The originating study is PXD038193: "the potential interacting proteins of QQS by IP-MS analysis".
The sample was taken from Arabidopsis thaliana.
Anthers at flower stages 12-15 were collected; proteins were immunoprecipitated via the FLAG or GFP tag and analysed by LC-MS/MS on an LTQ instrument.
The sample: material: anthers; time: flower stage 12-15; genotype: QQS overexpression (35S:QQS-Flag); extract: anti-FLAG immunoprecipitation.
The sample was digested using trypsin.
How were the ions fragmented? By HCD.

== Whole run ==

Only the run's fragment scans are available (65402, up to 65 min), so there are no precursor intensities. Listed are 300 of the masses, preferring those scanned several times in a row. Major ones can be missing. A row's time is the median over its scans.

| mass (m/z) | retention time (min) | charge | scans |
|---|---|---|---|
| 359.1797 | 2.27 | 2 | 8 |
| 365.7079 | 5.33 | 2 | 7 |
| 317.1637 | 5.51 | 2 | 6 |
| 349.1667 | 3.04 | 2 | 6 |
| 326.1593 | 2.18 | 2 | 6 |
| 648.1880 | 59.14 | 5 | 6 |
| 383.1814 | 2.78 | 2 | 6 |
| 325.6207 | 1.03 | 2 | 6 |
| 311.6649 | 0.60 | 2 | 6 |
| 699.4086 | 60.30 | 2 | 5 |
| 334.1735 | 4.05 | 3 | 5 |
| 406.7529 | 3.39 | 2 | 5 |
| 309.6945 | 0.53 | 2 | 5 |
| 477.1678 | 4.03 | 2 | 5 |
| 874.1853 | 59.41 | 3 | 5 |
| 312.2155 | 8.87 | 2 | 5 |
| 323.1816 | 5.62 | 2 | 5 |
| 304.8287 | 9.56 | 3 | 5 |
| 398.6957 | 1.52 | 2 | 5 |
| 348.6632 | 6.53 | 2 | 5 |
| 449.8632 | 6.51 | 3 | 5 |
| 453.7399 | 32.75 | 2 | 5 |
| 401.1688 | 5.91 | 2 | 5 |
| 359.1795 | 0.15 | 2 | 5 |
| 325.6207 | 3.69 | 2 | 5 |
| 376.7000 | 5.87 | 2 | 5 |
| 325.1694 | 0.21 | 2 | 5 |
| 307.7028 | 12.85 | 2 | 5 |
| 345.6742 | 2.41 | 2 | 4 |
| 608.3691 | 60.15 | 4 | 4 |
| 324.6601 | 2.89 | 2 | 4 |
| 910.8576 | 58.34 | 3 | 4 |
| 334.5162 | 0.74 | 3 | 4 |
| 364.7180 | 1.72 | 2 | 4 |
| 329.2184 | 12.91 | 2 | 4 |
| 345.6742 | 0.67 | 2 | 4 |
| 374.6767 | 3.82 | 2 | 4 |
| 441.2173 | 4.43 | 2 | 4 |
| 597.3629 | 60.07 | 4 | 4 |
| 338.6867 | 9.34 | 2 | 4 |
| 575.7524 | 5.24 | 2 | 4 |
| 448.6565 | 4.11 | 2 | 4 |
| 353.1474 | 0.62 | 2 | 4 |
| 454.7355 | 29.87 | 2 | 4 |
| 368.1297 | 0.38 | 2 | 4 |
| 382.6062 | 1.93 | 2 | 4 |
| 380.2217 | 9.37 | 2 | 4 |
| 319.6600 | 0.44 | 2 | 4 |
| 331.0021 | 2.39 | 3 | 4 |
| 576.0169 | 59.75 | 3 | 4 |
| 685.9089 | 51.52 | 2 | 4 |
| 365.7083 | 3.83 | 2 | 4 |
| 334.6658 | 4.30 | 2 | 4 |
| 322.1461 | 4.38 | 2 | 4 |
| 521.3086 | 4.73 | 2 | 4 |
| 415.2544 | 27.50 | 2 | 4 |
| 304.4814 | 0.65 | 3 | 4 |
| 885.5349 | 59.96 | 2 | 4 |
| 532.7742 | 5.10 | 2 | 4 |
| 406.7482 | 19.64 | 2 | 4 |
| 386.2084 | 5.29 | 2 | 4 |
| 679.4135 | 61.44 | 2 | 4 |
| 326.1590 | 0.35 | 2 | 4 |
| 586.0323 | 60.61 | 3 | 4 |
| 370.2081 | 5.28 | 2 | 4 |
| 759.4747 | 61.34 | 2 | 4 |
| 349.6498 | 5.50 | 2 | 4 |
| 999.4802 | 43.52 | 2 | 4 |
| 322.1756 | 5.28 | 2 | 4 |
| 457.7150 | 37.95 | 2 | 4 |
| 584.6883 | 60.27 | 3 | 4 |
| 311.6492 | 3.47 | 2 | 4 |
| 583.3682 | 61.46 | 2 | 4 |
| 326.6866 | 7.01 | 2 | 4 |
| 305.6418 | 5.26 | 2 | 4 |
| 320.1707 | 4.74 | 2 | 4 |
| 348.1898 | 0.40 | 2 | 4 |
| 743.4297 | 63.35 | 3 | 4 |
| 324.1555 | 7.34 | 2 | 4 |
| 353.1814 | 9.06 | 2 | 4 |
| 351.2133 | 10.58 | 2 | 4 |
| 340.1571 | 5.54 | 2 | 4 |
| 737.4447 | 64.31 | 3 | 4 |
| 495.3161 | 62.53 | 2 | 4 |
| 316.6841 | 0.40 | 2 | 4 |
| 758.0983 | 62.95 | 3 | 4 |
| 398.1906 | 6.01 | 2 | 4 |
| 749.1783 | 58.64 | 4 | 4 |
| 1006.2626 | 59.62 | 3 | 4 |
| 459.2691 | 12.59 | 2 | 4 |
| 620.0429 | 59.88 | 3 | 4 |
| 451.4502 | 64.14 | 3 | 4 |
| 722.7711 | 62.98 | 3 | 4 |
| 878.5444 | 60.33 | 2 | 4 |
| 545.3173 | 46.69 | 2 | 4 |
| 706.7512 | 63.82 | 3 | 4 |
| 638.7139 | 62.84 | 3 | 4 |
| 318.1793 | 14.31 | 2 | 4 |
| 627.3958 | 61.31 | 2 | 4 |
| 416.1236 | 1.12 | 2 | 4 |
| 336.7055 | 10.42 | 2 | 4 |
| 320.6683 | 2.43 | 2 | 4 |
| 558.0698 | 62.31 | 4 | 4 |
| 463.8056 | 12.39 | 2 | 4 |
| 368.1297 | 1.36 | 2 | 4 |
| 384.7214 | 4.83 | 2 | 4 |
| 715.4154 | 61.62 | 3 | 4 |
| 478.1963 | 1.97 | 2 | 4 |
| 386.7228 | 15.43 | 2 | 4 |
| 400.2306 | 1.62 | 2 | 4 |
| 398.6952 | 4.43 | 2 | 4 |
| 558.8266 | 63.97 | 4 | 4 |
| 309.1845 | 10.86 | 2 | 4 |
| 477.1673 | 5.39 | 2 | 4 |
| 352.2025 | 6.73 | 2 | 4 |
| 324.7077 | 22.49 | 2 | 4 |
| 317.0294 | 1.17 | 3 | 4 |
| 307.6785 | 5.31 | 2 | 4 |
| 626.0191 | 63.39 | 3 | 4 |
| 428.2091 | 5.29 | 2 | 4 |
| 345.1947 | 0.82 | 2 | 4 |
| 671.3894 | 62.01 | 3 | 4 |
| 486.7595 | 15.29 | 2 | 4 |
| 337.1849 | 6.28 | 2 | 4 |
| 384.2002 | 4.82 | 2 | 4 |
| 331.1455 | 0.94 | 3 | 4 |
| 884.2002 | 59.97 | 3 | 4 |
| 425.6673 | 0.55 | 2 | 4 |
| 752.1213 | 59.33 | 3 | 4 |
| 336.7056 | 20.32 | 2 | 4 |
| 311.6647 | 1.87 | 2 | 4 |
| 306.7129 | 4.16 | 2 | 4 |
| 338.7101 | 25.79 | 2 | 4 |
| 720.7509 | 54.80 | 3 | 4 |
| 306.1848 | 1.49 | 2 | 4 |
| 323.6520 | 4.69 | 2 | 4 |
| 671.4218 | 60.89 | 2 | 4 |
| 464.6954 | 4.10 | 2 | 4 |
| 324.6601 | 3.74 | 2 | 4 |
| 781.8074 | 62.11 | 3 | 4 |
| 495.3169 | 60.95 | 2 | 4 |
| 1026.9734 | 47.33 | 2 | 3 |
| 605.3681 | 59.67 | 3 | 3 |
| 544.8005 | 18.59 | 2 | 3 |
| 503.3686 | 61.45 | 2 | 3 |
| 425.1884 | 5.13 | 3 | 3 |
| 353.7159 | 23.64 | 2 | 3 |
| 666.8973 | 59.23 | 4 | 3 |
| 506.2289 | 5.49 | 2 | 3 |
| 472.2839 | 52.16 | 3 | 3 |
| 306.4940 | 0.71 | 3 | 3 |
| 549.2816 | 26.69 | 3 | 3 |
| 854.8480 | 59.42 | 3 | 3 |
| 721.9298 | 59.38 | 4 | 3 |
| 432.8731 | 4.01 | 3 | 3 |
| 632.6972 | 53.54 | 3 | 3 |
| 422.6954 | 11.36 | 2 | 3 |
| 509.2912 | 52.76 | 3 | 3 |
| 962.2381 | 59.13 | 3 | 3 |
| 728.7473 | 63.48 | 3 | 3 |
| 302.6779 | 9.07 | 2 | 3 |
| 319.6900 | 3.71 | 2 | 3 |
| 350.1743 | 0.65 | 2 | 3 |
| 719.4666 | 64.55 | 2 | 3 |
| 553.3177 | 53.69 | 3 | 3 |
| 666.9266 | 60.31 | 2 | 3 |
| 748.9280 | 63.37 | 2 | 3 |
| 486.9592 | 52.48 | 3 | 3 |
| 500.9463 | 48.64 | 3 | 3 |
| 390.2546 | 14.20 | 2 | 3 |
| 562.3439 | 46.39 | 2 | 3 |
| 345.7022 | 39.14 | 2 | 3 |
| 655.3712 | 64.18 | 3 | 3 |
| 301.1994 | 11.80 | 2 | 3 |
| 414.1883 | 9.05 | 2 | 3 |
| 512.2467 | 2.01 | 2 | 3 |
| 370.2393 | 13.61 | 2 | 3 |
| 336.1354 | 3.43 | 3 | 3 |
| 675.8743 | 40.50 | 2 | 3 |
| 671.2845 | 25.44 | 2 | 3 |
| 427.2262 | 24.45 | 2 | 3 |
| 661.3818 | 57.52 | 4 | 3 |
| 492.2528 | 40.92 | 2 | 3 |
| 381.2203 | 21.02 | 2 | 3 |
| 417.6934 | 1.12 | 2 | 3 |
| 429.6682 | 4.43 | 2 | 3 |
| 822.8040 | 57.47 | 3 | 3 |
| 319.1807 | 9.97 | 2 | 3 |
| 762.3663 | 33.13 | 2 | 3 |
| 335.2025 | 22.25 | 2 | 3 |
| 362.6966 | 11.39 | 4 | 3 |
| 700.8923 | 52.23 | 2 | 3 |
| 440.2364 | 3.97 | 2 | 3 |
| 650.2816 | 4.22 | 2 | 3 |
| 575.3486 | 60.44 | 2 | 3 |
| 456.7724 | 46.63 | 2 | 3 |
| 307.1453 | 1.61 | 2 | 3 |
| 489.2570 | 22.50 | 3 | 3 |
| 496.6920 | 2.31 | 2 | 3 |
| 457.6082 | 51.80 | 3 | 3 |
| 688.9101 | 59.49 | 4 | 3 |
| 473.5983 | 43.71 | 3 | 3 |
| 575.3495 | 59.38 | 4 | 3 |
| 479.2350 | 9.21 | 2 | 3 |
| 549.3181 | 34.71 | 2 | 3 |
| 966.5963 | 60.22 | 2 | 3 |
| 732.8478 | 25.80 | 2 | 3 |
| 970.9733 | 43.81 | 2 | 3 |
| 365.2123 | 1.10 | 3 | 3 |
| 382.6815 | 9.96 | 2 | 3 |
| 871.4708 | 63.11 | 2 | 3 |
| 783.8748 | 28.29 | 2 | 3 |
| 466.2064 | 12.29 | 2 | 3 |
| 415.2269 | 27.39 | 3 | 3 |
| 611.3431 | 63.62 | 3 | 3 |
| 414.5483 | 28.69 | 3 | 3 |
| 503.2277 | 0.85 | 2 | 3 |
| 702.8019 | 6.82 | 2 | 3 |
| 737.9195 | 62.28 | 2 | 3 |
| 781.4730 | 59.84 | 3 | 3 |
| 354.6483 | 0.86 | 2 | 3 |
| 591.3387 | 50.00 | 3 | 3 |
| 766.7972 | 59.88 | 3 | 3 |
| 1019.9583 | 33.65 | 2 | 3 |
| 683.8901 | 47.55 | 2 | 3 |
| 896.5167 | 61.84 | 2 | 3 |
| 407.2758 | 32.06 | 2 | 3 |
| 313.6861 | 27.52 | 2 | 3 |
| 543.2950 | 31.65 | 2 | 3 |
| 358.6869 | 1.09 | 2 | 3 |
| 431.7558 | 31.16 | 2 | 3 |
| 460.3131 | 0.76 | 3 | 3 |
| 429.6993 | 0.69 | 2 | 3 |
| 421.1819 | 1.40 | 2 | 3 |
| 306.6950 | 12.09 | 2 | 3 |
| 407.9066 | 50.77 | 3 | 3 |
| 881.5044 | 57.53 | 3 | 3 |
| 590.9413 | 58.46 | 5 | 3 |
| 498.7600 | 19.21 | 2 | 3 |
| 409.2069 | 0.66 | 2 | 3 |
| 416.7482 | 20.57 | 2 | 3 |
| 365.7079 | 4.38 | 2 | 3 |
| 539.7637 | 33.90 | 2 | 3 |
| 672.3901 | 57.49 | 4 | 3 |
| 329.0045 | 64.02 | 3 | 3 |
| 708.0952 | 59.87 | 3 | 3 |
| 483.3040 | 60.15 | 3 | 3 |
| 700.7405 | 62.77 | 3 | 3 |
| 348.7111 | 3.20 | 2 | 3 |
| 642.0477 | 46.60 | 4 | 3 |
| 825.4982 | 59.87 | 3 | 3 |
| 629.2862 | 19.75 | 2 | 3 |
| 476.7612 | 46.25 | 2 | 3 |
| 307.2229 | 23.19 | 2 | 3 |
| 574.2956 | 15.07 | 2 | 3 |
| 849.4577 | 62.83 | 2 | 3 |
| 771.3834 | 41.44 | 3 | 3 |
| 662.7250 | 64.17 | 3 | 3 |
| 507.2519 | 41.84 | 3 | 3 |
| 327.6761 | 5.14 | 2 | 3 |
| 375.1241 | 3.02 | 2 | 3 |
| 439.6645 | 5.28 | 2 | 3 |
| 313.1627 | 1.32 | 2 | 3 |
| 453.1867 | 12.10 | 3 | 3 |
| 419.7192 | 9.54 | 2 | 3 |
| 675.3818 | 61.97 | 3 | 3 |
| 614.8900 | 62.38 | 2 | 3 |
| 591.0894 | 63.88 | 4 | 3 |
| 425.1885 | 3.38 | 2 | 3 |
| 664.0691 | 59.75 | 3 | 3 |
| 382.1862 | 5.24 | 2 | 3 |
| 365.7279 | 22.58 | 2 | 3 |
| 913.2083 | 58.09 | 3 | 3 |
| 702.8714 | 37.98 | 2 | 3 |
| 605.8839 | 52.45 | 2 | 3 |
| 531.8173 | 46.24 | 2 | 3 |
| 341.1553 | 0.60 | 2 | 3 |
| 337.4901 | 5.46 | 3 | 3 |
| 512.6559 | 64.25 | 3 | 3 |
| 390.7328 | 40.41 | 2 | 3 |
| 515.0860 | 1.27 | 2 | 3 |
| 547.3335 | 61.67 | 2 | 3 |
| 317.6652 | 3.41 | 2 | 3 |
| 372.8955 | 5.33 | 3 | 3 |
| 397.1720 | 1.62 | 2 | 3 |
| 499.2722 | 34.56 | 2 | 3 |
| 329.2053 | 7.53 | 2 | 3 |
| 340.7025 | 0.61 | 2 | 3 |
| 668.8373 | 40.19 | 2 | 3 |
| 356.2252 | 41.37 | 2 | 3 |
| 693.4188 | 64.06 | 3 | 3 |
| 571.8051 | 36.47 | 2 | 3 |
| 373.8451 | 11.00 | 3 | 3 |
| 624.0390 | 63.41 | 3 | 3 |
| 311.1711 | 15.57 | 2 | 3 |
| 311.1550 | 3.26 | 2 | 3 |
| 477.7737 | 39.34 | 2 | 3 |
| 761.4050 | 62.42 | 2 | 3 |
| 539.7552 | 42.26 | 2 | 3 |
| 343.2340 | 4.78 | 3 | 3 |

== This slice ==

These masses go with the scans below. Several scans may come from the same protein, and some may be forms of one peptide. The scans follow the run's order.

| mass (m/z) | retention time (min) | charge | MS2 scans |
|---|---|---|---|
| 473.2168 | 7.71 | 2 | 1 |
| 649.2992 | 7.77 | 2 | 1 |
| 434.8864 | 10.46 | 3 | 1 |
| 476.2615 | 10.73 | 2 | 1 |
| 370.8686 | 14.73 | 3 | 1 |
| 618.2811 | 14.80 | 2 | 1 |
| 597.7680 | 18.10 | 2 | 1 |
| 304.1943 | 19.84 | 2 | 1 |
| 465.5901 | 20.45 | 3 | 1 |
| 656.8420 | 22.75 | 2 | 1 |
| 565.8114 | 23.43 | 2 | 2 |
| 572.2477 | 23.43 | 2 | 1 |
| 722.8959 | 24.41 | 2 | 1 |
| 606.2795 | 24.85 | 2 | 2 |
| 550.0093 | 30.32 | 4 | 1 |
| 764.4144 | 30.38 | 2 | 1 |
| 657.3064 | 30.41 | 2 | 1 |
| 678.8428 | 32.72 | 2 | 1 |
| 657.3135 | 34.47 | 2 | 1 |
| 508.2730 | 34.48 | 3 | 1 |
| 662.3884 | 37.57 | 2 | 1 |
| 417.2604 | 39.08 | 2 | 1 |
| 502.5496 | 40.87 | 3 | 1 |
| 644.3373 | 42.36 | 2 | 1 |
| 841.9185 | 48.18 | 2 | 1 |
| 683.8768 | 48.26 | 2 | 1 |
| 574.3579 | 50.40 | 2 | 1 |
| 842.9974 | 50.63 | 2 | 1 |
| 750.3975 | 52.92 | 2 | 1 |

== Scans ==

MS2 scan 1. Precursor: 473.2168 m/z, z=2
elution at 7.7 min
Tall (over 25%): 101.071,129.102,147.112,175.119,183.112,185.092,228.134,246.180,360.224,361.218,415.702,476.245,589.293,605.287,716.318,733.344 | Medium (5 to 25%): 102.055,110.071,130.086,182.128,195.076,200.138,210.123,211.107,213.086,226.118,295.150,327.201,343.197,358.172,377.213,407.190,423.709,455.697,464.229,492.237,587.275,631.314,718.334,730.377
Best candidate: DPQEDSVR
Match confidence: 99%
Competing matches: none in contention
From: Cytochrome b-c1 complex subunit Rieske-1, mitochondrial (UCR1-1, Q94JS0) (or a close relative)
Fragment matches: {"y_1": 175.119, "y_3": 361.218, "y_4": 476.245, "y_5": 605.287, "y_6": 733.344, "y_7 2+": 415.702, "b_2": 213.086, "y_5-H2O": 587.275, "y_6-NH3": 716.318, "y_6-H2O 2+": 358.172, "y_7-NH3 2+": 407.190, "b_2-H2O": 195.076, "a_2": 185.092, "int PQ": 226.118, "imm. Q": 101.071, "imm. E": 102.055}

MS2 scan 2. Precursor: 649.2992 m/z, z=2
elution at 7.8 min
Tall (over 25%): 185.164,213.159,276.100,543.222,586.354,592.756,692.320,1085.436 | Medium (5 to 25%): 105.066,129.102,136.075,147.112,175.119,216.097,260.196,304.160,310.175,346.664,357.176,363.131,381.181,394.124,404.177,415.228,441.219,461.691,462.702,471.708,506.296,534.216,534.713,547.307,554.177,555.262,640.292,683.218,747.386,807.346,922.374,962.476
Best candidate: IVYDDHNHER
Match confidence: 99%
Competing matches: none in contention
From: Cytochrome b-c1 complex subunit Rieske-1, mitochondrial (UCR1-1, Q94JS0) (or a close relative)
Fragment matches: {"y_1": 175.119, "y_2": 304.160, "y_3": 441.219, "y_4": 555.262, "y_5": 692.320, "y_5 2+": 346.664, "y_6": 807.346, "y_6 2+": 404.177, "y_7": 922.374, "y_7 2+": 461.691, "y_8": 1085.436, "y_8 2+": 543.222, "y_9 2+": 592.756, "b_2": 213.159, "y_8-H2O 2+": 534.216, "y_8-NH3 2+": 534.713, "a_2": 185.164, "p-H2O 2+": 640.292, "int YDD": 394.124, "imm. Y": 136.075}

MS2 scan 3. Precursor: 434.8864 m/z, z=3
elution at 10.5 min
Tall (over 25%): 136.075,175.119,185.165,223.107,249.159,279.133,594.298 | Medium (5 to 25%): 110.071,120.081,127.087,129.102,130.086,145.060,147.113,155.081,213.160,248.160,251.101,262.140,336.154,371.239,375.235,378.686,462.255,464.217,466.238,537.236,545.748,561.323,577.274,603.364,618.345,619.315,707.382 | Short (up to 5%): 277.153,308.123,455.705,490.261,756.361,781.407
Best candidate: VIYGNHEDTVR
Match confidence: 99%
Competing matches: none in contention
From: Mitogen-activated protein kinase kinase 5 (MKK5, Q8RXG3)
Fragment matches: {"y_1": 175.119, "y_3": 375.235, "y_4": 490.261, "y_6": 756.361, "y_6 2+": 378.686, "y_8 2+": 464.217, "y_9 2+": 545.748, "b_2": 213.160, "y_9-NH3 2+": 537.236, "b_8-H2O 2+": 455.705, "a_2": 185.165, "imm. H": 110.071, "imm. Y": 136.075}

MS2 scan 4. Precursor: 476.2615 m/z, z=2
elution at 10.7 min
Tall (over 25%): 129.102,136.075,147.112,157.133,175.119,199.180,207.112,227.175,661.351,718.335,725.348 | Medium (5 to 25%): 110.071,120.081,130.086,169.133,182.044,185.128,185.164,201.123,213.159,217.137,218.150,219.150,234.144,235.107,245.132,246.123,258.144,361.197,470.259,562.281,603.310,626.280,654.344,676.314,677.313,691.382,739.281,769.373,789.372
Best candidate: LIVSM[Oxidation]SASK
Match confidence: 99%
Competing matches: none in contention
From: Cytochrome b-c1 complex subunit Rieske-1, mitochondrial (UCR1-1, Q94JS0) (or a close relative)
Fragment matches: {"y_1": 147.112, "y_2": 234.144, "y_6": 626.280, "y_7": 725.348, "b_2": 227.175, "y_1-H2O": 129.102, "y_1-NH3": 130.086, "y_6-CH4SO": 562.281, "y_7-CH4SO": 661.351, "a_2": 199.180}

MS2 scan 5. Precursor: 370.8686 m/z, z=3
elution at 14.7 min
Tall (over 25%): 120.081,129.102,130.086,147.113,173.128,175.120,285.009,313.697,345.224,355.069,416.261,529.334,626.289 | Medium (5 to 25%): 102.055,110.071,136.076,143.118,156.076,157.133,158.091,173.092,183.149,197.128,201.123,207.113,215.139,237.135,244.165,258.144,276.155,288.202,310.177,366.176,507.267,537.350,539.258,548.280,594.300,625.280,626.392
Best candidate: VHELSEAGLR
Match confidence: 99%
Competing matches: none in contention
From: FAD-dependent oxidoreductase domain-containing protein 1 (MJE7.7, Q9LV69)
Fragment matches: {"y_1": 175.120, "y_2": 288.202, "y_3": 345.224, "y_4": 416.261, "b_2": 237.135, "b_3": 366.176, "y_1-NH3": 158.091, "b_5-H2O": 548.280, "imm. E": 102.055, "imm. H": 110.071}

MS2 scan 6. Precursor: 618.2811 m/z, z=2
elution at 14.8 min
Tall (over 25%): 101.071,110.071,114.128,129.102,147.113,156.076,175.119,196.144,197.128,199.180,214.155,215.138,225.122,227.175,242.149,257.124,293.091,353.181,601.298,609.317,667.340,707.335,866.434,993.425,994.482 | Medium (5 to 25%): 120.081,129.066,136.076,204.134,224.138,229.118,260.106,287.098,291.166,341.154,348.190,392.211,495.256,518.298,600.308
Best candidate: EIDGNPDFSNK
Match confidence: 99%
Competing matches: none in contention
From: Transcription regulator (AXX17_At1g01200, A0A178WMX0)
Fragment matches: {"y_1": 147.113, "y_3": 348.190, "y_4": 495.256, "y_6": 707.335, "y_9": 993.425, "y_1-H2O": 129.102, "b_2-H2O": 225.122, "a_2": 215.138, "int DGN": 287.098, "imm. F": 120.081}
Likely also present: QIQAQFQTSGK, 2+, precursor 618.32. Ions: y_2 204.134, b_2 242.149, y_3 291.166, y_4 392.211, y_6 667.340, y_8 866.434

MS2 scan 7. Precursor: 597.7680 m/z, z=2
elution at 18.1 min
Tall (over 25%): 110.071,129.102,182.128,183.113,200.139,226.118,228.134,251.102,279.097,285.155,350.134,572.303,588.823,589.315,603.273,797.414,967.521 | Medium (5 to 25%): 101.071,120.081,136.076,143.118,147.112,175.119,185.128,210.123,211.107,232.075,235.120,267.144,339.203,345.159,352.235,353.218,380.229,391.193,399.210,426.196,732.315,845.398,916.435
Best candidate: DYALEPDESR
Match confidence: 99%
Competing matches: none in contention
From: Transcription regulator (AXX17_At1g01200, A0A178WMX0)
Fragment matches: {"y_1": 175.119, "y_3": 391.193, "y_5": 603.273, "y_6": 732.315, "y_7": 845.398, "y_8": 916.435, "b_2": 279.097, "b_3": 350.134, "a_2": 251.102, "imm. Y": 136.076}

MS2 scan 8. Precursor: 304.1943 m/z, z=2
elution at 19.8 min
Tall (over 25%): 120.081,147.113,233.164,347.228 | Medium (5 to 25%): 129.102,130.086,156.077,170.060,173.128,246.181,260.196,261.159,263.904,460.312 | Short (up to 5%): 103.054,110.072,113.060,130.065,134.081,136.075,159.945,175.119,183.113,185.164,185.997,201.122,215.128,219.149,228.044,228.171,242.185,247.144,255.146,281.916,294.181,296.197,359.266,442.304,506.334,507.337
Best candidate: none found

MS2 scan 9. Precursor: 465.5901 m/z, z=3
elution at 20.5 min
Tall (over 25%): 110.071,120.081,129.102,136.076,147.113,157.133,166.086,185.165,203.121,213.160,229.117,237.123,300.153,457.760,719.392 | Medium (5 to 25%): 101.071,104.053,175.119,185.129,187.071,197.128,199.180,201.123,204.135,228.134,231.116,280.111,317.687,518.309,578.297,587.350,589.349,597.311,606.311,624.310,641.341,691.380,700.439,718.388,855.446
Best candidate: LAQQVHEAPVFR
Match confidence: 98%
Competing matches: none in contention
From: Transcription regulator (AXX17_At1g01200, A0A178WMX0)
Fragment matches: {"y_1": 175.119, "y_4": 518.309, "y_5": 589.349, "y_6": 718.388, "y_7": 855.446, "y_11 2+": 641.341, "b_2": 185.129, "y_10-NH3 2+": 597.311, "a_2": 157.133, "imm. Q": 101.071, "imm. H": 110.071, "imm. F": 120.081}

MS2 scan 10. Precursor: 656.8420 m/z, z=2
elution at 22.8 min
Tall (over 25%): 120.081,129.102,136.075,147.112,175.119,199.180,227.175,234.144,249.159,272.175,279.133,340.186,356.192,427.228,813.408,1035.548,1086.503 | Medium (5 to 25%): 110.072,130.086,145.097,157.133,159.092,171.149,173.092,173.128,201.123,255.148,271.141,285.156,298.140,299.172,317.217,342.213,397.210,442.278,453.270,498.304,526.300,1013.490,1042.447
Best candidate: LLGSESSYVTTR
Match confidence: 90%
Competing matches: none in contention
From: Probable serine/threonine-protein kinase At1g01540 (At1g01540, Q3EDL4)
Fragment matches: {"y_1": 175.119, "y_7": 813.408, "y_10": 1086.503, "b_2": 227.175, "a_2": 199.180, "imm. Y": 136.075}

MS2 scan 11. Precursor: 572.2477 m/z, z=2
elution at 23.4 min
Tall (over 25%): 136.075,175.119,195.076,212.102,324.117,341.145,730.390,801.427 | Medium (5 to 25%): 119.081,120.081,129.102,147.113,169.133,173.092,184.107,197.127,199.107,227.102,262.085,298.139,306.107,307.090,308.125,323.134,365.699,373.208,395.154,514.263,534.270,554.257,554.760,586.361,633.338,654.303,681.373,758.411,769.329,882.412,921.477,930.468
Best candidate: TC[Carbamidomethyl]LDC[Carbamidomethyl]FTAR
Match confidence: 90%
Competing matches: none in contention
From: Transcription regulator (AXX17_At1g01200, A0A178WMX0)
Fragment matches: {"y_1": 175.119, "y_5": 654.303, "y_6": 769.329, "y_7": 882.412, "b_2": 262.085, "imm. F": 120.081}
Likely also present: NPEAPVMLDR, 2+, precursor 571.29. Ions: b_2 212.102, b_3 341.145, y_4 534.270, y_5 633.338, y_6 730.390, y_7 801.427, y_8 930.468

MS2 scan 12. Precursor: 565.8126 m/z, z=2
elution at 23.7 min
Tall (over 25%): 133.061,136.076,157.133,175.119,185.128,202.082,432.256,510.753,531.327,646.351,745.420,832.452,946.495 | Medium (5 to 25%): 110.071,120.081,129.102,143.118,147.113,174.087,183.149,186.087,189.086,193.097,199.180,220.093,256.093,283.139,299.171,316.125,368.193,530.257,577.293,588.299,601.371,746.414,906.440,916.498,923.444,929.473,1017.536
Best candidate: LANSVDVGSLR
Match confidence: 99%
Competing matches: none in contention
From: Cytochrome b-c1 complex subunit Rieske-1, mitochondrial (UCR1-1, Q94JS0) (or a close relative)
Fragment matches: {"y_1": 175.119, "y_4": 432.256, "y_5": 531.327, "y_6": 646.351, "y_7": 745.420, "y_8": 832.452, "y_9": 946.495, "y_10": 1017.536, "b_2": 185.128, "b_3": 299.171, "y_9-NH3": 929.473, "b_4-H2O": 368.193, "a_2": 157.133, "int NS-CO": 174.087, "int AN": 186.087, "int NS": 202.082}

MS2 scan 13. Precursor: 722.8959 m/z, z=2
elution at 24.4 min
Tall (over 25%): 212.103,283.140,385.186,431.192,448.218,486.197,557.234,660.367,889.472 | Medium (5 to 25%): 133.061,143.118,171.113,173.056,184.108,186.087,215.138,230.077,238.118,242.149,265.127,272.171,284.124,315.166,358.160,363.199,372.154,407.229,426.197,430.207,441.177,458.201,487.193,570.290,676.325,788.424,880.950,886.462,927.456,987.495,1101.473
Best candidate: LGASNITQPSLSTR
Match confidence: 90%
Competing matches: none in contention
From: Transcription regulator (AXX17_At1g01200, A0A178WMX0)
Fragment matches: {"y_3": 363.199, "y_6": 660.367, "y_7": 788.424, "y_8": 889.472, "b_2": 171.113, "b_3": 242.149, "b_5-NH3": 426.197, "a_2": 143.118}

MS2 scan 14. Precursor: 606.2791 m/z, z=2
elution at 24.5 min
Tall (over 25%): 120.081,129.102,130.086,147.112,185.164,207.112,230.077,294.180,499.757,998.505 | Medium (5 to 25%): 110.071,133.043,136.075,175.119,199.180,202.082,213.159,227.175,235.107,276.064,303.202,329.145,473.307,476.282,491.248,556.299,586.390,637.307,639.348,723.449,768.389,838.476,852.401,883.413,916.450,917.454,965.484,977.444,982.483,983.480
Best candidate: NDVDEYLTSR
Match confidence: 90%
Competing matches: none in contention
From: Transcription regulator (AXX17_At1g01200, A0A178WMX0)
Fragment matches: {"y_1": 175.119, "y_4": 476.282, "y_5": 639.348, "y_6": 768.389, "y_7": 883.413, "y_8": 982.483, "b_2": 230.077, "b_3": 329.145, "a_2": 202.082, "imm. Y": 136.075, "y_8 isotope": 983.480}

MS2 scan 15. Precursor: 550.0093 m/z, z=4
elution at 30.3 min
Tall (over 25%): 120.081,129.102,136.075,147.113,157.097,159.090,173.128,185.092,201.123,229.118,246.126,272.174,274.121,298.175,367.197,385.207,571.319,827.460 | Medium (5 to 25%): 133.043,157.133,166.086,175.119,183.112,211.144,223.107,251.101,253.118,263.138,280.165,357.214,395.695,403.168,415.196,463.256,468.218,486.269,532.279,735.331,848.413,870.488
Best candidate: unidentified

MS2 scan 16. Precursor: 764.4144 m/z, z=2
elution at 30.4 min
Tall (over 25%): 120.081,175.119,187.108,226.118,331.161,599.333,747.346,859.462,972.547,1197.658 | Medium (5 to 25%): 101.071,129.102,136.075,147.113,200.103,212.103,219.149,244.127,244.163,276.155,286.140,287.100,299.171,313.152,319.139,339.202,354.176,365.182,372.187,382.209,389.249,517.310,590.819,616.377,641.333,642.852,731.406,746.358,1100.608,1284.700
Best candidate: GSVSPQLQDVQTLR
Match confidence: 99%
Competing matches: none in contention
From: E3 ubiquitin-protein ligase HOS1 (HOS1, Q84JU6)
Fragment matches: {"y_1": 175.119, "y_3": 389.249, "y_4": 517.310, "y_5": 616.377, "y_6": 731.406, "y_7": 859.462, "y_8": 972.547, "y_9": 1100.608, "y_10": 1197.658, "y_10 2+": 599.333, "y_11": 1284.700, "y_11 2+": 642.852, "b_3": 244.127, "b_4": 331.161, "y_10-NH3 2+": 590.819, "b_3-H2O": 226.118, "b_4-H2O": 313.152, "int SV": 187.108, "int PQL": 339.202, "imm. Q": 101.071}

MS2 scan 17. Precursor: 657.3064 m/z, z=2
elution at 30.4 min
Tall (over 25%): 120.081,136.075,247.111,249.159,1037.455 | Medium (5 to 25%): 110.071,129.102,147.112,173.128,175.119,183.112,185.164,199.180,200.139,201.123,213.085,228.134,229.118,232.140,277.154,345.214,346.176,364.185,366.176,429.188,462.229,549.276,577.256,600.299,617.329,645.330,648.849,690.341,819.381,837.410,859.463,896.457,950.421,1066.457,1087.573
Best candidate: YLSMELDTEGR
Match confidence: 99%
Competing matches: none in contention
From: Transcription regulator (AXX17_At1g01200, A0A178WMX0)
Fragment matches: {"y_1": 175.119, "y_2": 232.140, "y_4": 462.229, "y_5": 577.256, "y_6": 690.341, "y_7": 819.381, "y_8": 950.421, "y_9": 1037.455, "b_2": 277.154, "b_3": 364.185, "b_3-H2O": 346.176, "a_2": 249.159, "int LS-CO": 173.128, "int LS-H2O": 183.112, "int LS": 201.123, "int LD": 229.118, "imm. Y": 136.075}

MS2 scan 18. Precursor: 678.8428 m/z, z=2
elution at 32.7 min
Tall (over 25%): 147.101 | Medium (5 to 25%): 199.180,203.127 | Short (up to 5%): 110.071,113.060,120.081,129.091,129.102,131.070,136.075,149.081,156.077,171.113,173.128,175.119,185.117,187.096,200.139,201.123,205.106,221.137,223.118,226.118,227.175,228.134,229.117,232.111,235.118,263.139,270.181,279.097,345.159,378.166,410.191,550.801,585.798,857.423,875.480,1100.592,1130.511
Best candidate: LLGSEMSYVTTR
Match confidence: 60%
Competing matches: none in contention
From: a variant or close relative of Probable serine/threonine-protein kinase At1g01540 (At1g01540, Q3EDL4), if the peptide is right
Fragment matches: {"y_1": 175.119, "y_7": 857.423, "y_10": 1130.511, "b_2": 227.175, "a_2": 199.180, "imm. Y": 136.075}

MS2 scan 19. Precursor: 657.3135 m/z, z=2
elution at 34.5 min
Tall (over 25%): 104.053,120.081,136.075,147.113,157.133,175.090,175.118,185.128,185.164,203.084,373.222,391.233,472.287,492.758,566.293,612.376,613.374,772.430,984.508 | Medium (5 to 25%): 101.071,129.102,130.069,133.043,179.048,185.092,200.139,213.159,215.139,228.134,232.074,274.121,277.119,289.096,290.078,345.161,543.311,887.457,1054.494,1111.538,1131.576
Best candidate: MAAGDASFTAPFK
Match confidence: 90%
Competing matches: none in contention
From: Probable protein arginine N-methyltransferase 1.2 (PRMT12, O82210)
Fragment matches: {"y_1": 147.113, "y_3": 391.233, "y_11": 1111.538, "b_2": 203.084, "b_3": 274.121, "y_1-H2O": 129.102, "y_3-H2O": 373.222, "a_2": 175.090, "imm. M": 104.053, "imm. F": 120.081}

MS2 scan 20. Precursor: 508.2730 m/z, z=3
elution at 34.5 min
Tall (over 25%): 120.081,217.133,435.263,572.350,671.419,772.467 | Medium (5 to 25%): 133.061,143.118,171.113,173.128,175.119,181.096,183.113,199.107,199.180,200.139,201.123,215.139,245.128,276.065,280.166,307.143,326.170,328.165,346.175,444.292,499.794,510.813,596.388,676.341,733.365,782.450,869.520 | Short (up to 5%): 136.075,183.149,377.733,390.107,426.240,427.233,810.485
Best candidate: DC[Carbamidomethyl]NIPLDVPVKPR
Match confidence: 90%
Competing matches: none in contention
From: FAD-dependent oxidoreductase domain-containing protein 1 (MJE7.7, Q9LV69)
Fragment matches: {"y_1": 175.119, "y_5": 596.388, "y_7": 810.485, "y_9 2+": 510.813, "b_2": 276.065, "b_3": 390.107}
Likely also present: FPTVQGIVR, 2+, precursor 508.80. Ions: b_2 245.128, b_3 346.175, y_4 444.292, y_5 572.350, y_6 671.419, y_7 772.467, y_8 869.520

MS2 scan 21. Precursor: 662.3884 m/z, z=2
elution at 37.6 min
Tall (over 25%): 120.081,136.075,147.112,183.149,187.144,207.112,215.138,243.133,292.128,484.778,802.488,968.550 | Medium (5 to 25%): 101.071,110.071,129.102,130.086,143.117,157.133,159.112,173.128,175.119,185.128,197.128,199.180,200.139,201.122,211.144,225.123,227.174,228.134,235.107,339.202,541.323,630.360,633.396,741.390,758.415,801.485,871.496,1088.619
Best candidate: ELLPLQNAGLQK
Match confidence: 99%
Competing matches: none in contention
From: hypothetical protein (AT9943_LOCUS13405, A0A7G2ETE3)
Fragment matches: {"y_1": 147.112, "y_6": 630.360, "y_7": 758.415, "y_8": 871.496, "y_9": 968.550, "y_9 2+": 484.778, "y_10 2+": 541.323, "b_2": 243.133, "y_1-H2O": 129.102, "y_1-NH3": 130.086, "y_7-NH3": 741.390, "b_2-H2O": 225.123, "a_2": 215.138, "int LP-CO": 183.149, "int LL-CO": 199.180, "int LP": 211.144, "int LL": 227.174, "int PLQ": 339.202, "imm. Q": 101.071}

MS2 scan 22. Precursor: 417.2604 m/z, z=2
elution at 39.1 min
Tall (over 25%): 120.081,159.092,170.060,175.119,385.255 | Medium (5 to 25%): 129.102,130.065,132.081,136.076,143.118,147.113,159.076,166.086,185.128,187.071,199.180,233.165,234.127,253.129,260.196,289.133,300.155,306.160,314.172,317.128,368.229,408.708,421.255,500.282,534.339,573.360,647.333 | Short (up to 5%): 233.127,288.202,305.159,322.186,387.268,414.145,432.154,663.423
Best candidate: FLALEIK
Match confidence: 80%
Competing matches: FLVEVVK - 5%
More than one peptide fits the precursor and some of the fragments.
From: Isoamylase 2, chloroplastic (ISA2, Q8L735), if the peptide is right
Fragment matches for the leading candidate: {"y_1": 147.113, "y_2": 260.196, "y_5": 573.360, "y_1-H2O": 129.102, "a_2": 233.165, "imm. F": 120.081}

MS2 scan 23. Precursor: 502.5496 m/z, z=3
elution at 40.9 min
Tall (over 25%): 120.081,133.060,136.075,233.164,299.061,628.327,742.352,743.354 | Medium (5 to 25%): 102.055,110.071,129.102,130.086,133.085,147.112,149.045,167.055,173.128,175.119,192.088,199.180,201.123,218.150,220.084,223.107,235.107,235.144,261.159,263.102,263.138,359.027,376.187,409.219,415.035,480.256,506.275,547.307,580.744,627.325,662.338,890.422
Best candidate: unknown

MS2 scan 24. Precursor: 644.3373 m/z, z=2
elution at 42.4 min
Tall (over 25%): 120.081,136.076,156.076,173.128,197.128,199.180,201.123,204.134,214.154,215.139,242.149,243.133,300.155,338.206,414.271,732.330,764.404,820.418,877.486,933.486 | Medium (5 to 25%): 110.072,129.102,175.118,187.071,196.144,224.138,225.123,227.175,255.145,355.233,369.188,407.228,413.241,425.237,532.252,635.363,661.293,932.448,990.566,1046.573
Best candidate: ELLSLAEYNVH
Match confidence: 90%
Competing matches: none in contention
From: Transcription regulator (AXX17_At1g01200, A0A178WMX0)
Fragment matches: {"y_1": 156.076, "y_2": 255.145, "y_3": 369.188, "y_4": 532.252, "y_5": 661.293, "y_6": 732.330, "y_8": 932.448, "b_2": 243.133, "b_2-H2O": 225.123, "b_3-H2O": 338.206, "b_4-H2O": 425.237, "a_2": 215.139, "imm. H": 110.072, "imm. Y": 136.076}

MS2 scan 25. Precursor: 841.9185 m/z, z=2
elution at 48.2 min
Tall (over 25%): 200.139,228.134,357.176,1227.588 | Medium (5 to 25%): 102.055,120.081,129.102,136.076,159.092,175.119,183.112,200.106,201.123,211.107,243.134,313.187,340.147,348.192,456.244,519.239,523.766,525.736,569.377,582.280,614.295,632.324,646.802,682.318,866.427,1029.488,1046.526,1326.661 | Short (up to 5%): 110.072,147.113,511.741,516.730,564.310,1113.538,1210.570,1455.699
Best candidate: NLEVPTYSFLEENK
Match confidence: 99%
Competing matches: none in contention
From: Cytochrome b-c1 complex subunit Rieske-1, mitochondrial (UCR1-1, Q94JS0) (or a close relative)
Fragment matches: {"y_1": 147.113, "y_4": 519.239, "y_5": 632.324, "y_7": 866.427, "y_8": 1029.488, "y_10": 1227.588, "y_10 2+": 614.295, "y_11": 1326.661, "y_12": 1455.699, "b_2": 228.134, "b_3": 357.176, "b_4": 456.244, "y_1-H2O": 129.102, "y_10-NH3": 1210.570, "b_2-NH3": 211.107, "b_3-NH3": 340.147, "a_2": 200.139, "int LE": 243.134, "int SFL": 348.192, "imm. E": 102.055, "imm. F": 120.081, "imm. Y": 136.076}

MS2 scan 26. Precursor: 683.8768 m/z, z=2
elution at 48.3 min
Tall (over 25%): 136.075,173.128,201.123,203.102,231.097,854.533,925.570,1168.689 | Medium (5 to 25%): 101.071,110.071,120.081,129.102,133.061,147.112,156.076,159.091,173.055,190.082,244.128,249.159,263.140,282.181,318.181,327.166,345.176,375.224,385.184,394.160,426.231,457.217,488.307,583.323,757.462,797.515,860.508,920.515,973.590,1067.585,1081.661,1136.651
Best candidate: TEYLSSAELLLK
Match confidence: 90%
Competing matches: none in contention
From: FAD-dependent oxidoreductase domain-containing protein 1 (MJE7.7, Q9LV69)
Fragment matches: {"y_1": 147.112, "y_8": 860.508, "y_9": 973.590, "y_10": 1136.651, "b_2": 231.097, "b_3": 394.160, "y_1-H2O": 129.102, "a_2": 203.102, "imm. Y": 136.075}

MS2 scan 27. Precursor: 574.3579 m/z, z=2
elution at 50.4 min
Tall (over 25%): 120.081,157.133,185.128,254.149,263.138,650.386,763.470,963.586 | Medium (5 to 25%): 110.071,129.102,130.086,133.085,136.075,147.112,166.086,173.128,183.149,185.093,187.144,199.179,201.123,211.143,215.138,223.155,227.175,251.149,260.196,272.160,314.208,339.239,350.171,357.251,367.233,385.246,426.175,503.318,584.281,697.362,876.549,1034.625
Best candidate: IASILFGSVIK
Match confidence: 99%
Competing matches: none in contention
From: Transcription regulator (AXX17_At1g01200, A0A178WMX0)
Fragment matches: {"y_1": 147.112, "y_2": 260.196, "y_5": 503.318, "y_6": 650.386, "y_7": 763.470, "y_8": 876.549, "y_9": 963.586, "y_10": 1034.625, "b_2": 185.128, "b_3": 272.160, "b_4": 385.246, "y_1-H2O": 129.102, "y_1-NH3": 130.086, "b_3-H2O": 254.149, "b_4-H2O": 367.233, "a_2": 157.133, "a_4": 357.251, "int SI-CO": 173.128, "int IL-CO": 199.179, "int SI": 201.123, "int IL": 227.175, "int SIL": 314.208, "imm. F": 120.081}

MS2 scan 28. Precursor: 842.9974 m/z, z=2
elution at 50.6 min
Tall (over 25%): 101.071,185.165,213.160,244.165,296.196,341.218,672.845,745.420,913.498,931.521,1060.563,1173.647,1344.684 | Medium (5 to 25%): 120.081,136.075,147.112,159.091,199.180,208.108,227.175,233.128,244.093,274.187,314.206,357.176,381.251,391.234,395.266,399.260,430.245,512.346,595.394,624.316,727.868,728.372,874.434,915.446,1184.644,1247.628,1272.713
Best candidate: ILSVVLESVPVSSSIR
Match confidence: 90%
Competing matches: none in contention
From: Transcription regulator (AXX17_At1g01200, A0A178WMX0)
Fragment matches: {"y_7": 745.420, "y_9": 931.521, "y_10": 1060.563, "y_11": 1173.647, "y_12": 1272.713, "b_2": 227.175, "b_3": 314.206, "b_5": 512.346, "b_3-H2O": 296.196, "b_4-H2O": 395.266, "a_2": 199.180, "int LSVV": 399.260}
Likely also present: LVQPPYIDSIEWPK, 2+, precursor 842.95. Ions: y_1 147.112, b_2 213.160, y_2 244.165, b_3 341.218, y_3 430.245, y_7 874.434, y_10 1247.628, y_11 1344.684

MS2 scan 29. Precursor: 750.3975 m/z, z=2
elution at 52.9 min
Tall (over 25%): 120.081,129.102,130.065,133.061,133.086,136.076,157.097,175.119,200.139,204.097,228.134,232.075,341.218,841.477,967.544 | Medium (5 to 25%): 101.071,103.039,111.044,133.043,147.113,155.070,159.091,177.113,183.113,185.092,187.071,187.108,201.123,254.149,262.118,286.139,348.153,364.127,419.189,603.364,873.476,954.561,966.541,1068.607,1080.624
Best candidate: NLLLAQIEQLC[Carbamidomethyl]AN
Match confidence: 75%
Competing matches: none in contention
From: Transcription regulator (AXX17_At1g01200, A0A178WMX0), if the peptide is right
Fragment matches: {"y_1": 133.061, "y_2": 204.097, "y_3": 364.127, "b_2": 228.134, "b_3": 341.218, "y_2-NH3": 187.071, "a_2": 200.139, "imm. Q": 101.071, "imm. C(cam)": 133.043}

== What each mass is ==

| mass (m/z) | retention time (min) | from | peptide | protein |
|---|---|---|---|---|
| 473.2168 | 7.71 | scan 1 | DPQEDSVR | UCR1-1 (or a close relative) |
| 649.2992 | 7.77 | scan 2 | IVYDDHNHER | UCR1-1 (or a close relative) |
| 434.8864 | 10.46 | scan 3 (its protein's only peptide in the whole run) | VIYGNHEDTVR | MKK5 (rests on one peptide) |
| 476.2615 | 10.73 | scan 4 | LIVSM[Oxidation]SASK | UCR1-1 (or a close relative) |
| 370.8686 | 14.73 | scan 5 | VHELSEAGLR | MJE7.7 |
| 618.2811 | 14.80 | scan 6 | EIDGNPDFSNK | Transcription regulator (A0A178WMX0) |
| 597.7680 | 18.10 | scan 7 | DYALEPDESR | Transcription regulator (A0A178WMX0) |
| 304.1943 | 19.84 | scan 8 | no label | - |
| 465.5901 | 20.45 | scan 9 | LAQQVHEAPVFR | Transcription regulator (A0A178WMX0) |
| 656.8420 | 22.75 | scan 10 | LLGSESSYVTTR | At1g01540 |
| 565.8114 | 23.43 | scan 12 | LANSVDVGSLR | UCR1-1 (or a close relative) |
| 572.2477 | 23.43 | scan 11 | TC[Carbamidomethyl]LDC[Carbamidomethyl]FTAR | Transcription regulator (A0A178WMX0) |
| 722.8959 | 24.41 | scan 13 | LGASNITQPSLSTR | Transcription regulator (A0A178WMX0) |
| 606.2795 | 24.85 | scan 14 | NDVDEYLTSR | Transcription regulator (A0A178WMX0) |
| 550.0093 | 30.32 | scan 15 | no label | - |
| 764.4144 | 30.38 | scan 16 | GSVSPQLQDVQTLR | HOS1 |
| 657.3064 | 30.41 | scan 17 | YLSMELDTEGR | Transcription regulator (A0A178WMX0) |
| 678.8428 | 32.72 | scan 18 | LLGSEMSYVTTR (uncertain) | a variant or close relative of At1g01540, if the peptide is right |
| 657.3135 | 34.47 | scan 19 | MAAGDASFTAPFK | PRMT12 |
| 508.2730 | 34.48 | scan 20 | DC[Carbamidomethyl]NIPLDVPVKPR | MJE7.7 |
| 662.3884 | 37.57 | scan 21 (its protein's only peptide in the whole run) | ELLPLQNAGLQK | hypothetical protein (A0A7G2ETE3) (rests on one peptide) |
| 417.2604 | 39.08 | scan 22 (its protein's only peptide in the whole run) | FLALEIK (uncertain) | ISA2, if the peptide is right (rests on one peptide) |
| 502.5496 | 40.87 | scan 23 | no label | - |
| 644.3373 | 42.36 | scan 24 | ELLSLAEYNVH | Transcription regulator (A0A178WMX0) |
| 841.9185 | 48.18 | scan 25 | NLEVPTYSFLEENK | UCR1-1 (or a close relative) |
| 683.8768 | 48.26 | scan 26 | TEYLSSAELLLK | MJE7.7 |
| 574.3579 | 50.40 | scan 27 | IASILFGSVIK | Transcription regulator (A0A178WMX0) |
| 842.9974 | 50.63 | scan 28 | ILSVVLESVPVSSSIR | Transcription regulator (A0A178WMX0) |
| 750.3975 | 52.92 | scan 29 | NLLLAQIEQLC[Carbamidomethyl]AN (uncertain) | Transcription regulator (A0A178WMX0), if the peptide is right |

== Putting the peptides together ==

- Scans 1, 2, 4, 12 and 25: 5 peptides of Cytochrome b-c1 complex subunit Rieske-1, mitochondrial (UCR1-1, Q94JS0). These scans cover residues 91-100, 134-142, 184-202 and 255-268 of its 272 residues. Each could also come from a close relative.
- Scans 5, 20 and 26: 3 peptides of FAD-dependent oxidoreductase domain-containing protein 1 (MJE7.7, Q9LV69). These scans cover residues 155-176 and 274-286 of its 459 residues.
- Scans 6, 7, 9, 11, 13, 14, 17, 24, 27 and 28: 10 peptides of Transcription regulator (AXX17_At1g01200, A0A178WMX0). These scans cover residues 46-54, 196-207, 531-546, 731-741, 1160-1170, 1328-1337, 1600-1613, 1727-1737, 2175-2184 and 2250-2260 of its 2378 residues. Scan 29 may belong here too.